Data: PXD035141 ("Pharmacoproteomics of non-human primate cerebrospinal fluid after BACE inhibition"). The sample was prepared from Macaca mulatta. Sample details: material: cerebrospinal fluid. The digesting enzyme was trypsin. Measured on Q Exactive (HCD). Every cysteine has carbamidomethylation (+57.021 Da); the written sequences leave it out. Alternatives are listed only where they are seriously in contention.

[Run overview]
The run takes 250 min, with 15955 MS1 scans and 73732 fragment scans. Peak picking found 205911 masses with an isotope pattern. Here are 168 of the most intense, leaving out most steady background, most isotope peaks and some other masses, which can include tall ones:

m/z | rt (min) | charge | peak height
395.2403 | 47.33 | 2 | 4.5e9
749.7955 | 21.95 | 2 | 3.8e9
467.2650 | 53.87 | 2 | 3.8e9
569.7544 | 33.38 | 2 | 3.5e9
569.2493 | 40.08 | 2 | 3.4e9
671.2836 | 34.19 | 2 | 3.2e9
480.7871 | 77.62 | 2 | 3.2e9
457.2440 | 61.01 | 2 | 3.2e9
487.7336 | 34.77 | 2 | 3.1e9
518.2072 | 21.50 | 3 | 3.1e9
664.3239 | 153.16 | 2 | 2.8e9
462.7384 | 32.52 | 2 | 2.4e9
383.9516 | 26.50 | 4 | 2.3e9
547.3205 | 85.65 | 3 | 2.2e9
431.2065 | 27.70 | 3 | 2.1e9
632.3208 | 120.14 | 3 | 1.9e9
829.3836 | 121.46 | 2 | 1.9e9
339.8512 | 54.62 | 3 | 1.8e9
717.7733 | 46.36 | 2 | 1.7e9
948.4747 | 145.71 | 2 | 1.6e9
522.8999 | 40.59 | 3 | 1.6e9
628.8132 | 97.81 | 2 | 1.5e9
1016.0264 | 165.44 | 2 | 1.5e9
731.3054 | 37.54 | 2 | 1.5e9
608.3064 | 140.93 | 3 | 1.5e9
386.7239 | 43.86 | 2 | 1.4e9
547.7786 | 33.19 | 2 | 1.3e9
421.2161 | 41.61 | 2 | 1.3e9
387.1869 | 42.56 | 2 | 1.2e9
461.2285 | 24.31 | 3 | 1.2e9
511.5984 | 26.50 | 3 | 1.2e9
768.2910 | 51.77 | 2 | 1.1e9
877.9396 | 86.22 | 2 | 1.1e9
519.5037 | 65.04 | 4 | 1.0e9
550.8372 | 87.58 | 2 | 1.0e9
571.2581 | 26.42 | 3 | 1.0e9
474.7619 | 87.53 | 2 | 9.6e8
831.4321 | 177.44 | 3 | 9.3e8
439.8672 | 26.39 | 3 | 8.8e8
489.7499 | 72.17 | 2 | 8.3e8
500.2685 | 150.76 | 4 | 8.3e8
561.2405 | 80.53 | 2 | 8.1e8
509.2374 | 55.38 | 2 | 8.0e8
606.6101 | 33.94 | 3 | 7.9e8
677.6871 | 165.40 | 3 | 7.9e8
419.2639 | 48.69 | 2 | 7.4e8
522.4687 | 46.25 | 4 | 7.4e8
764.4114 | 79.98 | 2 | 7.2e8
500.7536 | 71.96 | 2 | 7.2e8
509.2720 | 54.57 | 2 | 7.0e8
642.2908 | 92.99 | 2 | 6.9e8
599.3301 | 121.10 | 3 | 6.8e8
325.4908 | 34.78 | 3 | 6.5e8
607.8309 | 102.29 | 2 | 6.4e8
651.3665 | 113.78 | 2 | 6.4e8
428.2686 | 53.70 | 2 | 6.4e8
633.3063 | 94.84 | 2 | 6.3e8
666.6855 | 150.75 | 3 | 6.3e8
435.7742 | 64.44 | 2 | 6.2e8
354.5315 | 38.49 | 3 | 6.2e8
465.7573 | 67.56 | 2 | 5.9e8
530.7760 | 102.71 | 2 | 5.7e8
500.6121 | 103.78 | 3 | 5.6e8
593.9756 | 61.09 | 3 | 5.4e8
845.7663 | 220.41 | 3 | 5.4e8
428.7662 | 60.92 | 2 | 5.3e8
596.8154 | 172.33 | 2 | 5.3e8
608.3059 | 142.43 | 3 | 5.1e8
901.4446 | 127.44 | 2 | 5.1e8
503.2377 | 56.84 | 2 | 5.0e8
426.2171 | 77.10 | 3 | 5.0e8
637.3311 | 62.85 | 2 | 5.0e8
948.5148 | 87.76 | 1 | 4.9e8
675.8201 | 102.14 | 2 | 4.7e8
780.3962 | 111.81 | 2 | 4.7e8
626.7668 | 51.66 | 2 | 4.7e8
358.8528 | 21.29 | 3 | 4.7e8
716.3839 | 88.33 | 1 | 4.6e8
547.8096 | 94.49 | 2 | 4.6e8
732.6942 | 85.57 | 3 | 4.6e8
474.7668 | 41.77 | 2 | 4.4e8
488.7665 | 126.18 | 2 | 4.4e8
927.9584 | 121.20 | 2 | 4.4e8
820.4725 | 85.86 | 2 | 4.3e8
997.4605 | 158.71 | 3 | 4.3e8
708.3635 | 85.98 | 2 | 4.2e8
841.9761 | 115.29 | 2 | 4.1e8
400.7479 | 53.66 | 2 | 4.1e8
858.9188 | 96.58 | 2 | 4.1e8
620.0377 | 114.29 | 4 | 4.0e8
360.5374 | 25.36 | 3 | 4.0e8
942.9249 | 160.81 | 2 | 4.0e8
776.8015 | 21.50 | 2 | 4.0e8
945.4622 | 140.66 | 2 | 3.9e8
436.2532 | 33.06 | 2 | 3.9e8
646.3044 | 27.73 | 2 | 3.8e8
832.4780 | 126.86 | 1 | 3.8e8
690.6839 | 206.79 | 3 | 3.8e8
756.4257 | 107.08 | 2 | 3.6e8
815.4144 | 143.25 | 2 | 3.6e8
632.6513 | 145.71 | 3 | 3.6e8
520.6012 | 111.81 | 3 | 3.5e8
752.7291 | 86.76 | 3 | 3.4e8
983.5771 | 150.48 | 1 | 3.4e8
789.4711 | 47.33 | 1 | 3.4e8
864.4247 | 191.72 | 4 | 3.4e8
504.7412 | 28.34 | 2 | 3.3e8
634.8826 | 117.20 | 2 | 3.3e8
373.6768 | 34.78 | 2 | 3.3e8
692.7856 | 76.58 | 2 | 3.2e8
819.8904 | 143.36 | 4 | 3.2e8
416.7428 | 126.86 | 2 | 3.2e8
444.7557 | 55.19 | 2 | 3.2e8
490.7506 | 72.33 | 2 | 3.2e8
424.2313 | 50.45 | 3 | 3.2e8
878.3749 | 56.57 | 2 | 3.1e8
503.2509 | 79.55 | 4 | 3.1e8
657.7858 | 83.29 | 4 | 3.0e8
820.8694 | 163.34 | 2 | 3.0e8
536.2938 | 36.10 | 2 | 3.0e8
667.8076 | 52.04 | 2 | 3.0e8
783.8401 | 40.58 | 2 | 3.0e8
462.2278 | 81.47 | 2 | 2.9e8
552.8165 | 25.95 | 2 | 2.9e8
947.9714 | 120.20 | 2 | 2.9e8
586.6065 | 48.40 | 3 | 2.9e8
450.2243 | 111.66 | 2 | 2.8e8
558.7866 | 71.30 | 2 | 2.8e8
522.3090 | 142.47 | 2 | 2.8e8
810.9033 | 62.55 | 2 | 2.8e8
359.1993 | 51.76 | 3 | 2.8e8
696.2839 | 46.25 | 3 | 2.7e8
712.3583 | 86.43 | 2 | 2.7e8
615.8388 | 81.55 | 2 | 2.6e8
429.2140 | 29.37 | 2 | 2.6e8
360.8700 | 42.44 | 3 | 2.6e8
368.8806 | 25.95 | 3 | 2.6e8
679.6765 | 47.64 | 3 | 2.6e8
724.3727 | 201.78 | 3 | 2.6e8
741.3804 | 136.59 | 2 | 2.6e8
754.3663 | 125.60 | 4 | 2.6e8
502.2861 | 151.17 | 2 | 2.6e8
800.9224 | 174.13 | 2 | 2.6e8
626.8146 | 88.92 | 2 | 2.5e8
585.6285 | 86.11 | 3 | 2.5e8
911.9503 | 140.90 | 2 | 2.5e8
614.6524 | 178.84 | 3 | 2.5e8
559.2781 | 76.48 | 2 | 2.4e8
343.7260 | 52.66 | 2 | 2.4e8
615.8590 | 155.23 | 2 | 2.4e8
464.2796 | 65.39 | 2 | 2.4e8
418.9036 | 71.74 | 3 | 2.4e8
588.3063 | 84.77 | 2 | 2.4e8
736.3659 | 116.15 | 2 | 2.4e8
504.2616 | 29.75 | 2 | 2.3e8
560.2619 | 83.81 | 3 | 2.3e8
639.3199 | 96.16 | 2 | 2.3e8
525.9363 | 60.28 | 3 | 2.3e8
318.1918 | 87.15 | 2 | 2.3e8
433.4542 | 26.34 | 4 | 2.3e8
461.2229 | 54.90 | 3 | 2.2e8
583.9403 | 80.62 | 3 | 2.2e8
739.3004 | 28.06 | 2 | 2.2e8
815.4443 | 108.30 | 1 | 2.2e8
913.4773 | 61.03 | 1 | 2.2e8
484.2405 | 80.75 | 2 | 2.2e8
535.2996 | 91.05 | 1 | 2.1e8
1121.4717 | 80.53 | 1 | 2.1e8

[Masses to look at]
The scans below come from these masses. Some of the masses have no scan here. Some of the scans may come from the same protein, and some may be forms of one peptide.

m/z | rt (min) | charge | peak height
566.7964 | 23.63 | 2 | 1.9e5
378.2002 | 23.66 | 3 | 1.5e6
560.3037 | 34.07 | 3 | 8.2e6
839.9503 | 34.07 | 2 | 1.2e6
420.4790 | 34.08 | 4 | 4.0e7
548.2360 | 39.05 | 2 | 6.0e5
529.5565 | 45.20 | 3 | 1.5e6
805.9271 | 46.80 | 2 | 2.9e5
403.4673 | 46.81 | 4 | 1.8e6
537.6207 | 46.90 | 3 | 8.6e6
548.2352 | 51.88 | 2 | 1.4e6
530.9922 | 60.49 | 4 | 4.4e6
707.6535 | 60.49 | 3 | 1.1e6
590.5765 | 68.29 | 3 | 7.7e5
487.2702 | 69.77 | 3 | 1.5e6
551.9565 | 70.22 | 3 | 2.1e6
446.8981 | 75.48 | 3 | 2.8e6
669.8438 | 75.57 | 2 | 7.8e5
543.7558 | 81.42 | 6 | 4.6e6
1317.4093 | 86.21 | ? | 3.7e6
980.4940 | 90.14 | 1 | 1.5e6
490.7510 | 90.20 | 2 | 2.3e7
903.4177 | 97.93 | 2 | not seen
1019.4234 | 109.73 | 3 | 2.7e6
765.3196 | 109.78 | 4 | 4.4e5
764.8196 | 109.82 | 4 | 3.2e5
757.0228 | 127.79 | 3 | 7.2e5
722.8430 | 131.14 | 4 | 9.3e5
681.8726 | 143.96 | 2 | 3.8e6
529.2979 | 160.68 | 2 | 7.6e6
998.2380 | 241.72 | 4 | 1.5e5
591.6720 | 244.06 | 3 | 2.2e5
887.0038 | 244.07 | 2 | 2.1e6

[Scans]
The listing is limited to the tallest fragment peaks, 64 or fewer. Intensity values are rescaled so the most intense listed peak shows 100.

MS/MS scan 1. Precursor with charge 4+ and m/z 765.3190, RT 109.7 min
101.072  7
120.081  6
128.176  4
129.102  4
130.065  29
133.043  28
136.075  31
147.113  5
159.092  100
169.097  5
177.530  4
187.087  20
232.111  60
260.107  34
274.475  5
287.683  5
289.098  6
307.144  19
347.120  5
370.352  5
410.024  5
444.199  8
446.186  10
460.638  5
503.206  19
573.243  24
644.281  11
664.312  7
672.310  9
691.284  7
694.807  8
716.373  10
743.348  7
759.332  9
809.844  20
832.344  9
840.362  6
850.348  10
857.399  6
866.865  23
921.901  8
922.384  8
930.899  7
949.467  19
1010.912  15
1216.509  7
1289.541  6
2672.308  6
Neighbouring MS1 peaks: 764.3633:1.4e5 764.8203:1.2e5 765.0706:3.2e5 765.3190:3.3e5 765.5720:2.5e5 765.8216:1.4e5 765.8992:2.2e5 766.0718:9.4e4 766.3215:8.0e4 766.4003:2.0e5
Suggested sequence: CVWGPSYWCQNTETAAQCNAVEHCK picked at isotope +2 [99%]
Matched peaks:
- 159.092: immonium W
- 232.111: a2
- 260.107: b2
- 136.075: immonium Y
- 133.043: a1
- 573.243: y4
- 866.865: y15²⁺
- 809.844: y14²⁺
- 307.144: y2
- 503.206: b4
- 1010.912: y17²⁺
- 644.281: y11²⁺
- 446.186: b3
- 850.348: b7
- 759.332: y13²⁺
- 672.310: y5
- 832.344: b7-H2O
- 444.199: y3
- 694.807: y12²⁺
- 921.901: y16-H2O²⁺
- 922.384: y16-NH3²⁺
- 743.348: y6
- 101.072: immonium Q
- 930.899: y16²⁺
- 1216.509: y10
- 289.098: internal CQ
- 840.362: y7-NH3
- 857.399: y7
- 147.113: y1
- 129.102: y1-H2O

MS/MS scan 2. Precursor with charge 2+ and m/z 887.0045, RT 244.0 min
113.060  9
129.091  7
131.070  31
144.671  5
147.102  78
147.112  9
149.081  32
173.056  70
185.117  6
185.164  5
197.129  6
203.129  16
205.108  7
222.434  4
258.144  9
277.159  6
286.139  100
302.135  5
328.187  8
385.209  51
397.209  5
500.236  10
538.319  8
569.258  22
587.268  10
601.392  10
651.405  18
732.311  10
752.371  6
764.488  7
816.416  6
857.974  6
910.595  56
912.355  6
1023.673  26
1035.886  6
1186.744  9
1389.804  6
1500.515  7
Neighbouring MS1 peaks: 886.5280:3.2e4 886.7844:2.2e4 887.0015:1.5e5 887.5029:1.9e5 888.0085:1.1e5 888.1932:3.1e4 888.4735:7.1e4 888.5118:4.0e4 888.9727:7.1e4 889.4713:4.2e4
Suggested sequence: [Carbamyl]-EIVDSYLPVILDIIK [90%]
Matched peaks:
- 286.139: b2
- 173.056: b1
- 910.595: y8
- 385.209: b3
- 1023.673: y9
- 569.258: b5-H2O
- 651.405: internal PVILDI
- 732.311: b6-H2O
- 500.236: b4
- 601.392: y5
- 587.268: b5
- 147.112: y1
- 1186.744: y10
- 258.144: a2
- 538.319: internal PVILD
- 328.187: internal IVD
- 197.129: internal PV
- 302.135: internal VDS

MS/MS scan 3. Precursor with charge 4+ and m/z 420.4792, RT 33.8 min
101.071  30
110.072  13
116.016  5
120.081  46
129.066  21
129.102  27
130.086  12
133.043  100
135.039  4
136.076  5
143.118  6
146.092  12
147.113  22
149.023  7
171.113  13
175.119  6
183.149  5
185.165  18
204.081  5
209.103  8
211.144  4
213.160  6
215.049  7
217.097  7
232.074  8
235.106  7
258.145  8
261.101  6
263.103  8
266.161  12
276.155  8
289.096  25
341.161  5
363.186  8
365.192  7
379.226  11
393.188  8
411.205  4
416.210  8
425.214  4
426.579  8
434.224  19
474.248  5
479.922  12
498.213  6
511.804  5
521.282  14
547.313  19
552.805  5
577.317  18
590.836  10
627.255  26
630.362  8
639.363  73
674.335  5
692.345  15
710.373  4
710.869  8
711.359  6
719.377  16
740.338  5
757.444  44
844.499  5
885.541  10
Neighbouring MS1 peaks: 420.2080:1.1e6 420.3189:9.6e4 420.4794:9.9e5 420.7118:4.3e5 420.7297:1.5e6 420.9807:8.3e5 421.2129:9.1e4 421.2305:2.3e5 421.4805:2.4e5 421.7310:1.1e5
Suggested sequence: IGACPSAHKPLLGTEK [99%]
Matched peaks:
- 133.043: immonium C(cam)
- 639.363: y12²⁺
- 757.444: y7
- 129.102: y1-H2O
- 289.096: internal GAC
- 147.113: y1
- 547.313: y5
- 434.224: y4
- 719.377: y13²⁺
- 521.282: internal PSAHK
- 171.113: b2
- 110.072: immonium H
- 130.086: y1-NH3
- 479.922: y13³⁺
- 379.226: y7²⁺
- 590.836: y11²⁺
- 885.541: y8
- 209.103: y4-NH3²⁺
- 276.155: y2
- 710.869: y13-NH3²⁺
- 258.145: y2-H2O
- 393.188: internal PSAH
- 630.362: y12-H2O²⁺
- 416.210: y4-H2O
- 426.579: y12³⁺
- 143.118: a2
- 511.804: y9²⁺
- 710.373: y13-H2O²⁺

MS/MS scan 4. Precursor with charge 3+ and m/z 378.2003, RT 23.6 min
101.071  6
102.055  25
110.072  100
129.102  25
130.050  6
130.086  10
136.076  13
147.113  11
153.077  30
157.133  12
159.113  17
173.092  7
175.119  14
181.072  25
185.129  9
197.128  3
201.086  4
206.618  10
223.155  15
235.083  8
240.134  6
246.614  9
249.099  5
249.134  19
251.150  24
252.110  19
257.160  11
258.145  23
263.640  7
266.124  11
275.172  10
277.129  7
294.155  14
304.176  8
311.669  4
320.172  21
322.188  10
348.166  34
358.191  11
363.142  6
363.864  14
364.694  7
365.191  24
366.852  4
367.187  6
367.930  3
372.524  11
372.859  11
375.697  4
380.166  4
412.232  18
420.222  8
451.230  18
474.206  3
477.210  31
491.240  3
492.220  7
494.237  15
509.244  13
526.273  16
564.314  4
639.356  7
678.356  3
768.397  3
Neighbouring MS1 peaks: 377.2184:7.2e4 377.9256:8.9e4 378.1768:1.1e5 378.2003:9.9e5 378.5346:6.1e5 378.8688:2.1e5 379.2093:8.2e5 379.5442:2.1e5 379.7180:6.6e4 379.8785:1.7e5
Suggested sequence: [Carbamyl]-HLAELNHQK [85%]
Matched peaks:
- 110.072: immonium H
- 153.077: a1
- 129.102: y1-H2O
- 181.072: b1
- 102.055: immonium E
- 365.191: b3
- 258.145: y2-NH3
- 252.110: internal NH
- 412.232: y3
- 526.273: y4
- 494.237: b4
- 294.155: b2
- 509.244: y4-NH3
- 157.133: internal LA-CO
- 372.859: p-NH3³⁺ 13C
- 372.524: p-NH3³⁺
- 147.113: y1
- 266.124: internal HQ
- 257.160: y2-H2O
- 206.618: y3²⁺
- 130.086: y1-NH3
- 275.172: y2
- 185.129: internal LA
- 420.222: y7²⁺
- 639.356: y5
- 173.092: internal AE-CO
- 263.640: y4²⁺
- 101.071: immonium Q
- 201.086: internal AE
- 375.697: y6-H2O²⁺
- 380.166: internal NHQ
- 311.669: y5-NH3²⁺
- 768.397: y6

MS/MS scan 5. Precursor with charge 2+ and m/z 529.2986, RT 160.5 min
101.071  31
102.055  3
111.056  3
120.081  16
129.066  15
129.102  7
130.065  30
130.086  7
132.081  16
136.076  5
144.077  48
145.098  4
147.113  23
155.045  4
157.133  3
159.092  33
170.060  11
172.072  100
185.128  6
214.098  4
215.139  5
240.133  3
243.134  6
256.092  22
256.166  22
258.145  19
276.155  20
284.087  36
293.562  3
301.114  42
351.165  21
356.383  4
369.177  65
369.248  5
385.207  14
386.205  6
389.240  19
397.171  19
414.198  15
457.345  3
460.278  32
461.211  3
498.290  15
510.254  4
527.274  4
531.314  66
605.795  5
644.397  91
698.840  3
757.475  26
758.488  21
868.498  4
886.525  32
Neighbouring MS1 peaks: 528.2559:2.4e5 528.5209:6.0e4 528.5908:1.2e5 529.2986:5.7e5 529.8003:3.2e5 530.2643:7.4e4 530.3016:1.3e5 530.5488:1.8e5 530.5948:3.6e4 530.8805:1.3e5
Suggested sequence: [Carbamyl]-QEILAALEK [80%]
Matched peaks:
- 172.072: b1
- 644.397: y6
- 531.314: y5
- 144.077: a1
- 301.114: b2
- 284.087: b2-NH3
- 460.278: y4
- 886.525: y8
- 101.071: immonium Q
- 757.475: y7
- 147.113: y1
- 256.166: internal LAA
- 276.155: y2
- 397.171: b3-NH3
- 389.240: y3
- 258.145: y2-H2O
- 414.198: b3
- 385.207: internal AALE
- 130.086: y1-NH3
- 129.102: y1-H2O
- 243.134: internal EI
- 386.205: a3
- 185.128: internal LA
- 369.248: internal ILAA
- 215.139: internal EI-CO
- 510.254: b4-NH3
- 102.055: immonium E
- 157.133: internal LA-CO

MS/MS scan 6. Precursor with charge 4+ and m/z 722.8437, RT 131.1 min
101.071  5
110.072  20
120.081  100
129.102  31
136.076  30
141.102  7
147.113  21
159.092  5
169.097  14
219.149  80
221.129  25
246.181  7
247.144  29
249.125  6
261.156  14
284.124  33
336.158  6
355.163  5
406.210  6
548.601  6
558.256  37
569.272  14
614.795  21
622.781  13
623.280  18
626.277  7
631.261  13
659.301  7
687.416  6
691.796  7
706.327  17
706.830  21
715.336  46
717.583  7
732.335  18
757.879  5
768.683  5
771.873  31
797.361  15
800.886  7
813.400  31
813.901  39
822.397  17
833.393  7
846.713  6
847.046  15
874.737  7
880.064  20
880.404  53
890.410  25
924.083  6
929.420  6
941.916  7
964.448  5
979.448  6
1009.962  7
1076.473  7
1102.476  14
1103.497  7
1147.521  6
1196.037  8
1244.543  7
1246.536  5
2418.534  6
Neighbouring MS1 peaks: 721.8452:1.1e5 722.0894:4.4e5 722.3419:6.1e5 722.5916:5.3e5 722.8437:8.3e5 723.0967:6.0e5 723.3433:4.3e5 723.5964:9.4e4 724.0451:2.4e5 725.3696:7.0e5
Suggested sequence: RNNMDFSIHISNITPADAGTYYCVK picked at isotope +1 [99%]
Matched peaks:
- 120.081: immonium F
- 715.336: b12²⁺
- 813.901: b14-NH3²⁺
- 558.256: b9²⁺
- 284.124: internal PAD
- 129.102: y1-H2O
- 771.873: b13²⁺
- 813.400: b14-H2O²⁺
- 136.076: immonium Y
- 890.410: y7
- 614.795: b10²⁺
- 706.830: b12-NH3²⁺
- 147.113: y1
- 110.072: immonium H
- 732.335: y5
- 623.280: y11²⁺ 13C
- 822.397: b14²⁺
- 706.327: b12-H2O²⁺
- 169.097: internal PA
- 569.272: y4
- 622.781: y11²⁺
- 631.261: b5
- 141.102: internal PA-CO
- 1244.543: y11
- 1076.473: y9
- 246.181: y2
- 833.393: y6
- 548.601: b14³⁺
- 406.210: y3
- 1147.521: y10
- 355.163: internal PADA

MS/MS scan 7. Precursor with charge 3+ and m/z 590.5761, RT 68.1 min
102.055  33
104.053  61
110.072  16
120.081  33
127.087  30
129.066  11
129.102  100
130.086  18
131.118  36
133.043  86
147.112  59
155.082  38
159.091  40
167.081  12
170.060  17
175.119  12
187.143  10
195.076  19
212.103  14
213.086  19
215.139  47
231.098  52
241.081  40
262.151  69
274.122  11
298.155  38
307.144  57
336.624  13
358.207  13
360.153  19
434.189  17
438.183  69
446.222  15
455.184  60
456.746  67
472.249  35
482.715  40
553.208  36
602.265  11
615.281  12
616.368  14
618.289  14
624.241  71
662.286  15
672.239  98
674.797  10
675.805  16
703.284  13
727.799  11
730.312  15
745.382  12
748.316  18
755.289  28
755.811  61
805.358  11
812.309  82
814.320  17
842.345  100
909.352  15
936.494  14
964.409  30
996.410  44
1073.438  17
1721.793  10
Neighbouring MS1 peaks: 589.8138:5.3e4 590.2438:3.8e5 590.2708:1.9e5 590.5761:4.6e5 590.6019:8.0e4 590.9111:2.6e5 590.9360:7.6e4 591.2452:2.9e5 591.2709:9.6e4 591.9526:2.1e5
Suggested sequence: EECDRLGPGMADMCK picked at isotope +1 [99%]
Matched peaks:
- 842.345: b7-H2O
- 129.102: y1-H2O
- 672.239: b5-H2O
- 133.043: immonium C(cam)
- 812.309: y7
- 624.241: y5
- 438.183: y3
- 104.053: immonium M
- 755.811: y13²⁺
- 455.184: y8²⁺
- 147.112: y1
- 307.144: y2
- 231.098: a2
- 996.410: b9-H2O
- 241.081: b2-H2O
- 155.082: internal GP
- 553.208: y4
- 102.055: a1
- 127.087: internal GP-CO
- 755.289: y6
- 130.086: y1-NH3
- 675.805: y12²⁺
- 909.352: y8
- 212.103: internal GPG
- 618.289: y11²⁺
- 336.624: b5-H2O²⁺

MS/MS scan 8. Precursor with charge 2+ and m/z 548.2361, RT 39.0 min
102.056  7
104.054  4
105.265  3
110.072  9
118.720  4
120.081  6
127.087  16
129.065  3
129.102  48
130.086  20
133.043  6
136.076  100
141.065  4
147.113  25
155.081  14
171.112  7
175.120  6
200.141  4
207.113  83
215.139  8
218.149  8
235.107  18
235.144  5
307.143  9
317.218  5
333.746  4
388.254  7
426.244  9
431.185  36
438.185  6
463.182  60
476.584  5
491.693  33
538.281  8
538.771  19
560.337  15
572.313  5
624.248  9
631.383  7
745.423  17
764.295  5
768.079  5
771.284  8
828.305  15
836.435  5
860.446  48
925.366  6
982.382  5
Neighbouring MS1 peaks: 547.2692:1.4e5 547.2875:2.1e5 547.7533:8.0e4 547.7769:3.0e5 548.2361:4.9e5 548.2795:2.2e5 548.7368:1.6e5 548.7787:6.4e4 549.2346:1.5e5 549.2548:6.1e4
Suggested sequence: LGPGM[Oxidation]ADMCK [99%]
Matched peaks:
- 463.182: y8²⁺
- 129.102: y1-H2O
- 431.185: y8-CH4SO²⁺
- 491.693: y9²⁺
- 147.113: y1
- 130.086: y1-NH3
- 828.305: y7
- 307.143: y2
- 624.248: y5
- 771.284: y6
- 171.112: b2
- 438.185: y3
- 133.043: immonium C(cam)
- 925.366: y8
- 982.382: y9
- 104.054: immonium M

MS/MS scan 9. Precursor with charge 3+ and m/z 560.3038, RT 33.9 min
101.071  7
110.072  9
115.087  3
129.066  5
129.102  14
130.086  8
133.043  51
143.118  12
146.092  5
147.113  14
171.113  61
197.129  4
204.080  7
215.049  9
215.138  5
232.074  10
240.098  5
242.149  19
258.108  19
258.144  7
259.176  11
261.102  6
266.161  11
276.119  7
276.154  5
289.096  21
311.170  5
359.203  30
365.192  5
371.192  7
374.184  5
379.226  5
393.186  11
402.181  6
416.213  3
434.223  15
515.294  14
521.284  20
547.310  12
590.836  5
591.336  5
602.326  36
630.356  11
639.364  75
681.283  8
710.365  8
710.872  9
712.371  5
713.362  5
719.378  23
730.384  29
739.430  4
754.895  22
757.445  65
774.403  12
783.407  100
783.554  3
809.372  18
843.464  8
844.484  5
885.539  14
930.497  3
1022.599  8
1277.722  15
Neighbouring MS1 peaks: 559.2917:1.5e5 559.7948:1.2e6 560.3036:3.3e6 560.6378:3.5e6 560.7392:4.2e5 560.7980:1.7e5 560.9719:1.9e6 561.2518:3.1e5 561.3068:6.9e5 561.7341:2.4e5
Same neutral mass as scan 3, at another charge and at about the same time. The peaks in common include that scan's y4, y5, y7, y7²⁺, y8, y11²⁺, y12²⁺ and y13²⁺.
Suggested sequence: IGACPSAHKPLLGTEK [99%]
Matched peaks:
- 783.407: y15²⁺
- 639.364: y12²⁺
- 757.445: y7
- 171.113: b2
- 133.043: immonium C(cam)
- 719.378: y13²⁺
- 754.895: y14²⁺
- 289.096: internal GAC
- 521.284: internal PSAHK
- 242.149: b3
- 434.223: y4
- 1277.722: y12
- 129.102: y1-H2O
- 885.539: y8
- 147.113: y1
- 774.403: y15-H2O²⁺
- 143.118: a2
- 547.310: y5
- 630.356: y12-H2O²⁺
- 393.186: internal PSAH
- 266.161: internal HK
- 232.074: internal AC
- 710.872: y13-NH3²⁺
- 110.072: immonium H
- 1022.599: y9
- 130.086: y1-NH3
- 204.080: internal AC-CO
- 101.071: internal GA-CO
- 258.144: y2-H2O
- 402.181: b4
- 276.154: y2
- 379.226: y7²⁺
- 591.336: y11²⁺ 13C
- 129.066: internal GA
- 590.836: y11²⁺
- 374.184: a4
- 739.430: y7-H2O
- 416.213: y4-H2O

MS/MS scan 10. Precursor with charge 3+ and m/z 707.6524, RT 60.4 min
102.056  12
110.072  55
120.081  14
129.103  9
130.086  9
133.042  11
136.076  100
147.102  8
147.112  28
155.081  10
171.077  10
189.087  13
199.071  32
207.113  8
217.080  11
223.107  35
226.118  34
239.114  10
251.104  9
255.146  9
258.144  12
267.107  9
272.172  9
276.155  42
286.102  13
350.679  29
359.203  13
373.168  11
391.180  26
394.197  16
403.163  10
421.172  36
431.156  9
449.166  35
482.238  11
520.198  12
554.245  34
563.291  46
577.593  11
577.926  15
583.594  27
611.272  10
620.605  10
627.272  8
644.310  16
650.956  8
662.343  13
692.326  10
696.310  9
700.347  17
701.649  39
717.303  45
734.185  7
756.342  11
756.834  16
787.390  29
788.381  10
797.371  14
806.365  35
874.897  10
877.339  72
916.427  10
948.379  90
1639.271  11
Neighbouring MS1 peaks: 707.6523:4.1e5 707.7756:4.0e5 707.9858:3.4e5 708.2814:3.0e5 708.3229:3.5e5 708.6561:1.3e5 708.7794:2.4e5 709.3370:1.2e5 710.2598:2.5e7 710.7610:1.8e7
Suggested sequence: ATAEHTVSFTCESHGFSPR [99%]
Matched peaks:
- 110.072: immonium H
- 563.291: y5
- 701.649: p-H2O³⁺
- 806.365: y14²⁺
- 226.118: b3-H2O
- 350.679: y6²⁺
- 787.390: y7
- 700.347: y6
- 394.197: y7²⁺
- 797.371: b8
- 120.081: immonium F
- 359.203: y3
- 102.056: immonium E
- 373.168: b4
- 133.042: immonium C(cam)
- 916.427: y8
- 692.326: b7-H2O
- 874.897: y15²⁺
- 155.081: b2-H2O
- 611.272: b6
- 272.172: y2
- 255.146: y2-NH3
Further peaks fit a co-eluting peptide: ESSYACYYDEK, charge 2, m/z 707.78; its peaks: y1 147.112, b2 217.080, y2 276.155, y3 391.180, y4 554.245, y5 717.303, y6 877.339, y7 948.379

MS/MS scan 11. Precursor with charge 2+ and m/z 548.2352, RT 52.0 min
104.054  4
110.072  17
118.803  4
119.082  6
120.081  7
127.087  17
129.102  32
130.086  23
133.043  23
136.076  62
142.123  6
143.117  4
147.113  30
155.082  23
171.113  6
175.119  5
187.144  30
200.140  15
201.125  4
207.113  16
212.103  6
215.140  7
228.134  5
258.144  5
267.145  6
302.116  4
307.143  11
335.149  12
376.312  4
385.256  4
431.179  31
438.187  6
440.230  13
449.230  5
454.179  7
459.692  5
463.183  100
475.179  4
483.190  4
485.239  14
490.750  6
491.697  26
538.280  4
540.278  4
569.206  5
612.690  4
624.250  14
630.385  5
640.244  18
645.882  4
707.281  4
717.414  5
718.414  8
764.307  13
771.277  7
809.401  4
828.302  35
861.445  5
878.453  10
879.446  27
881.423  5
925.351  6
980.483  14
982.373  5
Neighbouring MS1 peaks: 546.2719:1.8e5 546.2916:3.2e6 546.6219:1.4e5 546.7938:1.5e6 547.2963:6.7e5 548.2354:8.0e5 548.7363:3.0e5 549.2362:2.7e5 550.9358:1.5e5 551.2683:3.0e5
Same precursor as scan 8, but 13 min later. A modification may sit on another residue here, which would move the fragments between the two sites. Shared peaks include that scan's y1, y2, y6, y7, y8, y8²⁺, y9 and y9²⁺.
Suggested sequence: LGPGMADM[Oxidation]CK [95%]
Matched peaks:
- 463.183: y8²⁺
- 828.302: y7
- 129.102: y1-H2O
- 147.113: y1
- 491.697: y9²⁺
- 130.086: y1-NH3
- 133.043: immonium C(cam)
- 640.244: y5
- 764.307: y7-CH4SO
- 307.143: y2
- 454.179: y3
- 771.277: y6
- 212.103: internal GPG
- 171.113: b2
- 925.351: y8
- 569.206: y4
- 459.692: y9-CH4SO²⁺
- 982.373: y9
- 143.117: a2
- 707.281: y6-CH4SO
- 104.054: immonium M

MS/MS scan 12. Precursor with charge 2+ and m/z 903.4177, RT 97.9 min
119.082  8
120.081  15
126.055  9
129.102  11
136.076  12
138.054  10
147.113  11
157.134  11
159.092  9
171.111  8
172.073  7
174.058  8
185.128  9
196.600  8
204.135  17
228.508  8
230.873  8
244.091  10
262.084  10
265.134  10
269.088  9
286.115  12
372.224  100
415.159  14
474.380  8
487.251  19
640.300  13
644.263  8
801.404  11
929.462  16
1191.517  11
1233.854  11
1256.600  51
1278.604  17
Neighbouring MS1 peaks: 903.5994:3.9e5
Suggested sequence: NGNELSDFQTNVDPAGK [99%]
Matched peaks:
- 372.224: y4
- 487.251: y5
- 1278.604: y12
- 204.135: y2
- 929.462: y9
- 120.081: immonium F
- 415.159: b4
- 286.115: b3
- 129.102: y1-H2O
- 801.404: y8
- 147.113: y1
- 244.091: internal NE
- 269.088: b3-NH3
- 172.073: b2

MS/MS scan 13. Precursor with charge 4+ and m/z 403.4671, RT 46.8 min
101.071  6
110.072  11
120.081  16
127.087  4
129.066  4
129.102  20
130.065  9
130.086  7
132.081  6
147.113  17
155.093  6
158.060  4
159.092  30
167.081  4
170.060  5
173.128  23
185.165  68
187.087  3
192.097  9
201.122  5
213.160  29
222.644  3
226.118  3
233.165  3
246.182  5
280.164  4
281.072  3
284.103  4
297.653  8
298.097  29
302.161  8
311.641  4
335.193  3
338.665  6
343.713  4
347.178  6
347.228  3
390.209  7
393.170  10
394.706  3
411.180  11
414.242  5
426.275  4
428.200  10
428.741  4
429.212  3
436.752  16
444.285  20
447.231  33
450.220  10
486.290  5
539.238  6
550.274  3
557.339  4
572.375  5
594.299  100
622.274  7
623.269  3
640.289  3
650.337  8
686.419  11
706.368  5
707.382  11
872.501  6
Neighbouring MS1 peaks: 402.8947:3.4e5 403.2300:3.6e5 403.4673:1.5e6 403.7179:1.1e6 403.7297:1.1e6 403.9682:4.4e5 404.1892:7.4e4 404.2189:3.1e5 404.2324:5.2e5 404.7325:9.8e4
Suggested sequence: HCLQTVWNKPTVK [99%]
Matched peaks:
- 159.092: immonium W
- 298.097: b2
- 129.102: y1-H2O
- 444.285: y4
- 147.113: y1
- 436.752: y7²⁺
- 411.180: b3
- 110.072: immonium H
- 686.419: y6
- 393.170: b3-H2O
- 130.086: y1-NH3
- 622.274: b5-H2O
- 101.071: immonium Q
- 872.501: y7
- 539.238: b4
- 246.182: y2
- 572.375: y5
- 486.290: y8²⁺
- 426.275: y4-H2O
- 343.713: y6²⁺
- 311.641: b5-H2O²⁺
- 222.644: y4²⁺
- 640.289: b5
- 347.228: y3

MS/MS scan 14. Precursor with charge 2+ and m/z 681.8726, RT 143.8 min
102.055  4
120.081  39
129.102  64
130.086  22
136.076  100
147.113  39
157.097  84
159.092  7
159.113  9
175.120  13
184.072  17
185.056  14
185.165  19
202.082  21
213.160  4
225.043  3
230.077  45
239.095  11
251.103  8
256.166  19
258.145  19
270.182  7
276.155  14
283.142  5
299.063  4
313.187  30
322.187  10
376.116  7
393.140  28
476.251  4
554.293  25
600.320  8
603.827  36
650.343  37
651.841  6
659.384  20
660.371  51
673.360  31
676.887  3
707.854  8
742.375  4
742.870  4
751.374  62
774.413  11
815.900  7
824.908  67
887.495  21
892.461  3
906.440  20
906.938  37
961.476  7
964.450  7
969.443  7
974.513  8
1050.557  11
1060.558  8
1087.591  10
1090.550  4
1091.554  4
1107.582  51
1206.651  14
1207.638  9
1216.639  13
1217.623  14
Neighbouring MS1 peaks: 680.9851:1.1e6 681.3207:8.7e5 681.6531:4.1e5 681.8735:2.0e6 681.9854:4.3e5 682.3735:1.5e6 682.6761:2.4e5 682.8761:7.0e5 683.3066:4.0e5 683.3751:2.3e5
Suggested sequence: [Carbamyl]-LVGYLDRNLEK [80%]
Matched peaks:
- 136.076: immonium Y
- 157.097: b1
- 129.102: a1
- 1107.582: y9
- 147.113: y1
- 603.827: y10²⁺
- 673.360: p-NH3²⁺
- 313.187: b3
- 554.293: y9²⁺
- 130.086: y1-NH3
- 887.495: y7
- 659.384: y5
- 256.166: b2
- 258.145: y2-H2O
- 276.155: y2
- 1206.651: y10
- 1216.639: b10
- 774.413: y6
- 1050.557: y8
- 1087.591: b9
- 974.513: b8
- 102.055: immonium E
- 1091.554: y9-NH3 13C
- 476.251: b4
- 1090.550: y9-NH3

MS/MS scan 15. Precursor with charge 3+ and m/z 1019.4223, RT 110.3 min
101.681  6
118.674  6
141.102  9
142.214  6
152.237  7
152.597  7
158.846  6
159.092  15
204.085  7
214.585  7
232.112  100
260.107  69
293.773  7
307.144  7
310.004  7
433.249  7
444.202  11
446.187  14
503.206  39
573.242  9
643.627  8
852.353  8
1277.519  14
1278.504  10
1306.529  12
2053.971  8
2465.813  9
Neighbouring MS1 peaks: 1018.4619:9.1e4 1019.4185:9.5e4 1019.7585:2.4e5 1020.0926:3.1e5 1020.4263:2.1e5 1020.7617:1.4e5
Suggested sequence: CVWGPSYWCQNTETAAQCNAVEHCK [90%]
Matched peaks:
- 232.112: a2
- 260.107: b2
- 503.206: b4
- 159.092: immonium W
- 1277.519: y21²⁺
- 446.187: b3
- 444.202: y3
- 573.242: y4
- 307.144: y2

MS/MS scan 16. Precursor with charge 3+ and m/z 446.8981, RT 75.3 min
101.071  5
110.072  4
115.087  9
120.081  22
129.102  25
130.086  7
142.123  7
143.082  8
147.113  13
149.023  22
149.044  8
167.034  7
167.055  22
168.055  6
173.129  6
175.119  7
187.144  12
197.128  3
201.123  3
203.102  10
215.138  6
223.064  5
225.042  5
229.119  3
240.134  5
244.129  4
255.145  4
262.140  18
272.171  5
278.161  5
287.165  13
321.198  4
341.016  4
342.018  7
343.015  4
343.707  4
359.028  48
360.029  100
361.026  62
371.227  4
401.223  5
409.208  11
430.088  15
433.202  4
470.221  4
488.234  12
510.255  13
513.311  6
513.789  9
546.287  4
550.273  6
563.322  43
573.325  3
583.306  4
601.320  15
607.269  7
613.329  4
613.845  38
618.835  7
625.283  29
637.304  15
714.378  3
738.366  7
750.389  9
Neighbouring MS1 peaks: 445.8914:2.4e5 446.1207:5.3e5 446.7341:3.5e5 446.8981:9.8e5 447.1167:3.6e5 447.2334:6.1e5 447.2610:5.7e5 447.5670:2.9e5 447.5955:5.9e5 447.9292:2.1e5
Suggested sequence: TEKEILDTFDK [99%]
Matched peaks:
- 625.283: y5
- 129.102: y1-H2O
- 120.081: immonium F
- 262.140: y2
- 601.320: b5
- 147.113: y1
- 510.255: y4
- 488.234: b4
- 409.208: y3
- 203.102: a2
- 130.086: y1-NH3
- 738.366: y6
- 607.269: y5-H2O
- 583.306: b5-H2O
- 470.221: b4-H2O
- 244.129: y2-H2O
- 546.287: y9-NH3²⁺
- 371.227: internal KEI
- 573.325: a5

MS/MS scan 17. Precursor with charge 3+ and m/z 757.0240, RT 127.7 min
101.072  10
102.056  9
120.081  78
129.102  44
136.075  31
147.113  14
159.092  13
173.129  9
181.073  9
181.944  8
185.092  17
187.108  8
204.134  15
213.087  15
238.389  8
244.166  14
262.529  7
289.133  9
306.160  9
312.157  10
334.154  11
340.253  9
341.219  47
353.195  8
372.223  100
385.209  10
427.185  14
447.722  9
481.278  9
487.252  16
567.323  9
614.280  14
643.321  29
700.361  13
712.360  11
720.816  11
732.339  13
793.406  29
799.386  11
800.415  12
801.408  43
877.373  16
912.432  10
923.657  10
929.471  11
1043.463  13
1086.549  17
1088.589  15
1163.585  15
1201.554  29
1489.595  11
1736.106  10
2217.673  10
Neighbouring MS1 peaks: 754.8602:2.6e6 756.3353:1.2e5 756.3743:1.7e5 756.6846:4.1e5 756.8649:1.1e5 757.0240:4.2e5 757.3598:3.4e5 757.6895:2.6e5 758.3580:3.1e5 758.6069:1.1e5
Suggested sequence: WFKN[Deamidated]GNELSDFQTNVDPAGK picked at isotope +1 [75%]; else WFKNGN[Deamidated]ELSDFQTNVDPAGK picked at isotope +1 [15%]
Matched peaks for the first candidate:
- 372.223: y4
- 120.081: immonium F
- 129.102: y1-H2O
- 801.408: y8
- 487.252: y5
- 204.134: y2
- 147.113: y1
- 700.361: y7
- 159.092: immonium W
- 929.471: y9
- 334.154: b2
- 312.157: internal VDP
- 912.432: y9-NH3
- 101.072: immonium Q
- 306.160: a2
- 102.056: immonium E
- 187.108: y2-NH3

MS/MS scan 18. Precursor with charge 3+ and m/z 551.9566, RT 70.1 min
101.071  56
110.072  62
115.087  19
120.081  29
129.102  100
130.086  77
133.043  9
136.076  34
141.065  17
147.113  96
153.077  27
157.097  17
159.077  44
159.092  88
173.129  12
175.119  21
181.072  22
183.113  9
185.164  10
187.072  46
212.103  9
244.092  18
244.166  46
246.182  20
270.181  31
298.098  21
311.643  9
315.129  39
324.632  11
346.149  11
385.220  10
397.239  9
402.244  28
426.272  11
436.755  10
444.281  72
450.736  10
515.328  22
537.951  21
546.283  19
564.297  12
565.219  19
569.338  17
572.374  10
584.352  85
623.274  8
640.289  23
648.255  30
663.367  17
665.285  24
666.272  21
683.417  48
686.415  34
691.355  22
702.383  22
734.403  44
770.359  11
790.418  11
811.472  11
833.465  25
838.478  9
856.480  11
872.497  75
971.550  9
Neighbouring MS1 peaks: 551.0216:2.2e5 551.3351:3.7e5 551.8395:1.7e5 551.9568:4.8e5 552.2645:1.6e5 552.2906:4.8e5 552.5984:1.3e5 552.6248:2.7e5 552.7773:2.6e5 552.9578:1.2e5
Compared with scan 13, the neutral mass is about 43.01 Da heavier. The peaks in common include that scan's y1, y2, y4, y5, y6, y7 and y7²⁺.
Suggested sequence: [Carbamyl]-HCLQTVWNKPTVK [85%]
Matched peaks:
- 129.102: y1-H2O
- 147.113: y1
- 159.092: immonium W
- 130.086: y1-NH3
- 872.497: y7
- 444.281: y4
- 110.072: immonium H
- 101.071: immonium Q
- 686.415: y6
- 153.077: a1
- 665.285: b5-H2O
- 181.072: b1
- 666.272: b5-NH3
- 246.182: y2
- 565.219: b4-NH3
- 546.283: p-NH3³⁺
- 426.272: y4-H2O
- 436.755: y7²⁺
- 572.374: y5
- 971.550: y8
- 133.043: immonium C(cam)

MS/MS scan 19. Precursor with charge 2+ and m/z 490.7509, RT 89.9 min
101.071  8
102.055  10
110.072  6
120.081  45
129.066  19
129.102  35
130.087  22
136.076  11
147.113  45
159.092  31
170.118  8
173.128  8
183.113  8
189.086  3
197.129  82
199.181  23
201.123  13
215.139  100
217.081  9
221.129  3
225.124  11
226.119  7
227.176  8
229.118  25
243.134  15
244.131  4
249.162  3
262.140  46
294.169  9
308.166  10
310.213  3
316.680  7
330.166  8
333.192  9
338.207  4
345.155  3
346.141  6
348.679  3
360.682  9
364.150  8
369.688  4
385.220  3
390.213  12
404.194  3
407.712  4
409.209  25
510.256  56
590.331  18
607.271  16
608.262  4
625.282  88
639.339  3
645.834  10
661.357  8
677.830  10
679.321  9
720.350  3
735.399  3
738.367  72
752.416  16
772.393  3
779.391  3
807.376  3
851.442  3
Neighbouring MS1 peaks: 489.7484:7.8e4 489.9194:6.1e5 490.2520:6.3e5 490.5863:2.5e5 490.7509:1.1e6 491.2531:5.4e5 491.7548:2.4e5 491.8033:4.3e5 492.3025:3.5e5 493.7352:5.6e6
Compared with scan 16, this peptide measures about 358.19 Da lighter. The peaks in common include that scan's y1, y2, y3, y4, y5 and y6. Moved by the same mass: that scan's b5 to 243.134 (b2 here).
Suggested sequence: EILDTFDK [99%]
Matched peaks:
- 215.139: a2
- 625.282: y5
- 738.367: y6
- 510.256: y4
- 262.140: y2
- 120.081: immonium F
- 147.113: y1
- 129.102: y1-H2O
- 409.209: y3
- 229.118: internal LD
- 199.181: internal IL-CO
- 130.087: y1-NH3
- 607.271: y5-H2O
- 243.134: b2
- 201.123: internal LD-CO
- 225.124: b2-H2O
- 102.055: a1
- 360.682: y6-H2O²⁺
- 217.081: internal DT
- 364.150: internal DTF
- 330.166: internal LDT
- 227.176: internal IL
- 346.141: internal DTF-H2O
- 338.207: b3-H2O
- 369.688: y6²⁺
- 244.131: y2-H2O
- 608.262: y5-NH3
- 720.350: y6-H2O
- 189.086: internal DT-CO

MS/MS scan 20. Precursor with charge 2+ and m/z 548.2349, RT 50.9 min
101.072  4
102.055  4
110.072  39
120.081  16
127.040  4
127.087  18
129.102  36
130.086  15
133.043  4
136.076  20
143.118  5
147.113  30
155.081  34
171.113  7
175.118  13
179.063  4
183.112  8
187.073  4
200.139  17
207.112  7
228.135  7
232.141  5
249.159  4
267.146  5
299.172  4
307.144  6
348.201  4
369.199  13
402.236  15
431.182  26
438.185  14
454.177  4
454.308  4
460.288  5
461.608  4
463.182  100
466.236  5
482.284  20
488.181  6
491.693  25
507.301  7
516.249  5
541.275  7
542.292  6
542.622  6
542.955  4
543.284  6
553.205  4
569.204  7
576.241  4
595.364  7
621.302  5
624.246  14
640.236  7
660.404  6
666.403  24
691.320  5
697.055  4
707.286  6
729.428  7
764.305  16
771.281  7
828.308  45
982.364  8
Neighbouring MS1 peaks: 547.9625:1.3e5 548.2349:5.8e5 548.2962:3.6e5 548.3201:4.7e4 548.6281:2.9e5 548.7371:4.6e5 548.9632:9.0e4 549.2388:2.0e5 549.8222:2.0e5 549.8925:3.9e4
Same precursor as scan 11. A modification may sit on another residue here, which would move the fragments between the two sites. Recurring here: scan 11's b2, y1, y2, y6, y7, y8²⁺ and y9²⁺.
Suggested sequence: LGPGM[Oxidation]ADMCK [75%]; else LGPGMADM[Oxidation]CK [20%]
Matched peaks for the first candidate:
- 463.182: y8²⁺
- 828.308: y7
- 129.102: y1-H2O
- 147.113: y1
- 431.182: y8-CH4SO²⁺
- 491.693: y9²⁺
- 764.305: y7-CH4SO
- 130.086: y1-NH3
- 624.246: y5
- 438.185: y3
- 171.113: b2
- 771.281: y6
- 707.286: y6-CH4SO
- 488.181: internal PGM[Oxidation]AD
- 307.144: y2
- 143.118: a2
- 553.205: y4
- 454.177: y8-H2O²⁺
- 133.043: immonium C(cam)

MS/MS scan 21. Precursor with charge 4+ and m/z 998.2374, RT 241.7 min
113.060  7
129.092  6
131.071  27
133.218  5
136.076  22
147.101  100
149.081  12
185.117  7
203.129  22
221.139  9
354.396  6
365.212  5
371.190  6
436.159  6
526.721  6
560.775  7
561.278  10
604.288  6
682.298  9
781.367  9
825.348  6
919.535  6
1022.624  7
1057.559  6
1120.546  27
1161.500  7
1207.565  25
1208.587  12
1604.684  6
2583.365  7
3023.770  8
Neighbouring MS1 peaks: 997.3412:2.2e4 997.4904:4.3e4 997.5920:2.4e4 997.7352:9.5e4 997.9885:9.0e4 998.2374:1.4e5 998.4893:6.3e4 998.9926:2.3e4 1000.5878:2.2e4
Suggested sequence: SLSEECQEVVDTYGSSILSILLQEVSPELVCSM[Oxidation]LR picked at isotope +3 [50%]; else SLSEECQEVVDTYGSSILSILLQ[Deamidated]EVSPELVCSM[Oxidation]LR picked at isotope +2 [5%]
Matched peaks for the first candidate:
- 1120.546: y9
- 1207.565: y10
- 136.076: immonium Y
- 561.278: y9²⁺ 13C
- 682.298: y5
- 781.367: y6
- 1161.500: b10
- 560.775: y9²⁺
- 604.288: y10²⁺
- 371.190: internal LQE

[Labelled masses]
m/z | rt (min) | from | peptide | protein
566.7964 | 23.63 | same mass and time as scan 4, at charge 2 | [Carbamyl]-HLAELNHQK | Prosaposin (G7N278)
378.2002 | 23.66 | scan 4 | [Carbamyl]-HLAELNHQK | Prosaposin (G7N278)
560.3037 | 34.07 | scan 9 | IGACPSAHKPLLGTEK | Prosaposin (G7N278)
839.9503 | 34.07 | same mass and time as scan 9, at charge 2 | IGACPSAHKPLLGTEK | Prosaposin (G7N278)
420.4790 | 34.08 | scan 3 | IGACPSAHKPLLGTEK | Prosaposin (G7N278)
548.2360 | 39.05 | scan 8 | LGPGM[Oxidation]ADMCK | Prosaposin (G7N278)
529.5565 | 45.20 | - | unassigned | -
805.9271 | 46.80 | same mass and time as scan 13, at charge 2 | HCLQTVWNKPTVK | Prosaposin (G7N278)
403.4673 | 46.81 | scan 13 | HCLQTVWNKPTVK | Prosaposin (G7N278)
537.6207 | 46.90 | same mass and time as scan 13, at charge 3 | HCLQTVWNKPTVK | Prosaposin (G7N278)
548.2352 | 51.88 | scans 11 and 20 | LGPGMADM[Oxidation]CK | Prosaposin (G7N278)
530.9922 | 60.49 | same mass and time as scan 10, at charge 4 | ATAEHTVSFTCESHGFSPR | SIRPA
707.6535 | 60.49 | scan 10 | ATAEHTVSFTCESHGFSPR | SIRPA
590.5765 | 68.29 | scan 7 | EECDRLGPGMADMCK picked at isotope +1 | Prosaposin (G7N278)
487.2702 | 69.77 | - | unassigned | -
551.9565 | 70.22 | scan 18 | [Carbamyl]-HCLQTVWNKPTVK | Prosaposin (G7N278)
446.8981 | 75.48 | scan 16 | TEKEILDTFDK | Prosaposin (G7N278)
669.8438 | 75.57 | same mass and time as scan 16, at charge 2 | TEKEILDTFDK | Prosaposin (G7N278)
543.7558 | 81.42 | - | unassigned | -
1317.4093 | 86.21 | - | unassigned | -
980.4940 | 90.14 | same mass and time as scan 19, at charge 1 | EILDTFDK | Prosaposin (G7N278)
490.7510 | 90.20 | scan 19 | EILDTFDK | Prosaposin (G7N278)
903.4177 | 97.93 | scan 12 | NGNELSDFQTNVDPAGK | SIRPA
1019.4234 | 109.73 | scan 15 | CVWGPSYWCQNTETAAQCNAVEHCK | Prosaposin (G7N278)
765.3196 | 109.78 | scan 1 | CVWGPSYWCQNTETAAQCNAVEHCK picked at isotope +2 | Prosaposin (G7N278)
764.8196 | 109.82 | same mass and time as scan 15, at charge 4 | CVWGPSYWCQNTETAAQCNAVEHCK | Prosaposin (G7N278)
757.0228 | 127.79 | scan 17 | WFKN[Deamidated]GNELSDFQTNVDPAGK picked at isotope +1 (uncertain) | SIRPA
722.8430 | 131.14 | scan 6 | RNNMDFSIHISNITPADAGTYYCVK picked at isotope +1 | SIRPA
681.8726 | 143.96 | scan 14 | [Carbamyl]-LVGYLDRNLEK (uncertain) | Prosaposin (G7N278), if the peptide is right
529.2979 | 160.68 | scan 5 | [Carbamyl]-QEILAALEK (uncertain) | Prosaposin (G7N278), if the peptide is right
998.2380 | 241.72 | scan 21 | SLSEECQEVVDTYGSSILSILLQEVSPELVCSM[Oxidation]LR picked at isotope +3 (uncertain) | Prosaposin (G7N278), if the peptide is right
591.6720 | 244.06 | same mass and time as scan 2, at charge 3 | [Carbamyl]-EIVDSYLPVILDIIK | Prosaposin (G7N278)
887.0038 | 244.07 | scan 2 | [Carbamyl]-EIVDSYLPVILDIIK | Prosaposin (G7N278)

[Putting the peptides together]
- Scans 1, 2, 3, 4, 7, 8, 9, 11, 13, 15, 16, 18, 19 and 20: 9 peptides of Prosaposin (EGK_19750, G7N278). These scans cover residues 47-59, 108-122, 144-152, 228-242, 334-344 and 479-519 of its 562 residues. Scans 5, 14 and 21 may belong here too.
- Scans 6, 10, 12 and 17: 4 peptides of Signal regulatory protein alpha (SIRPA, A0A5F7ZTA6). These scans cover residues 99-123, 159-177 and 183-202 of its 520 residues.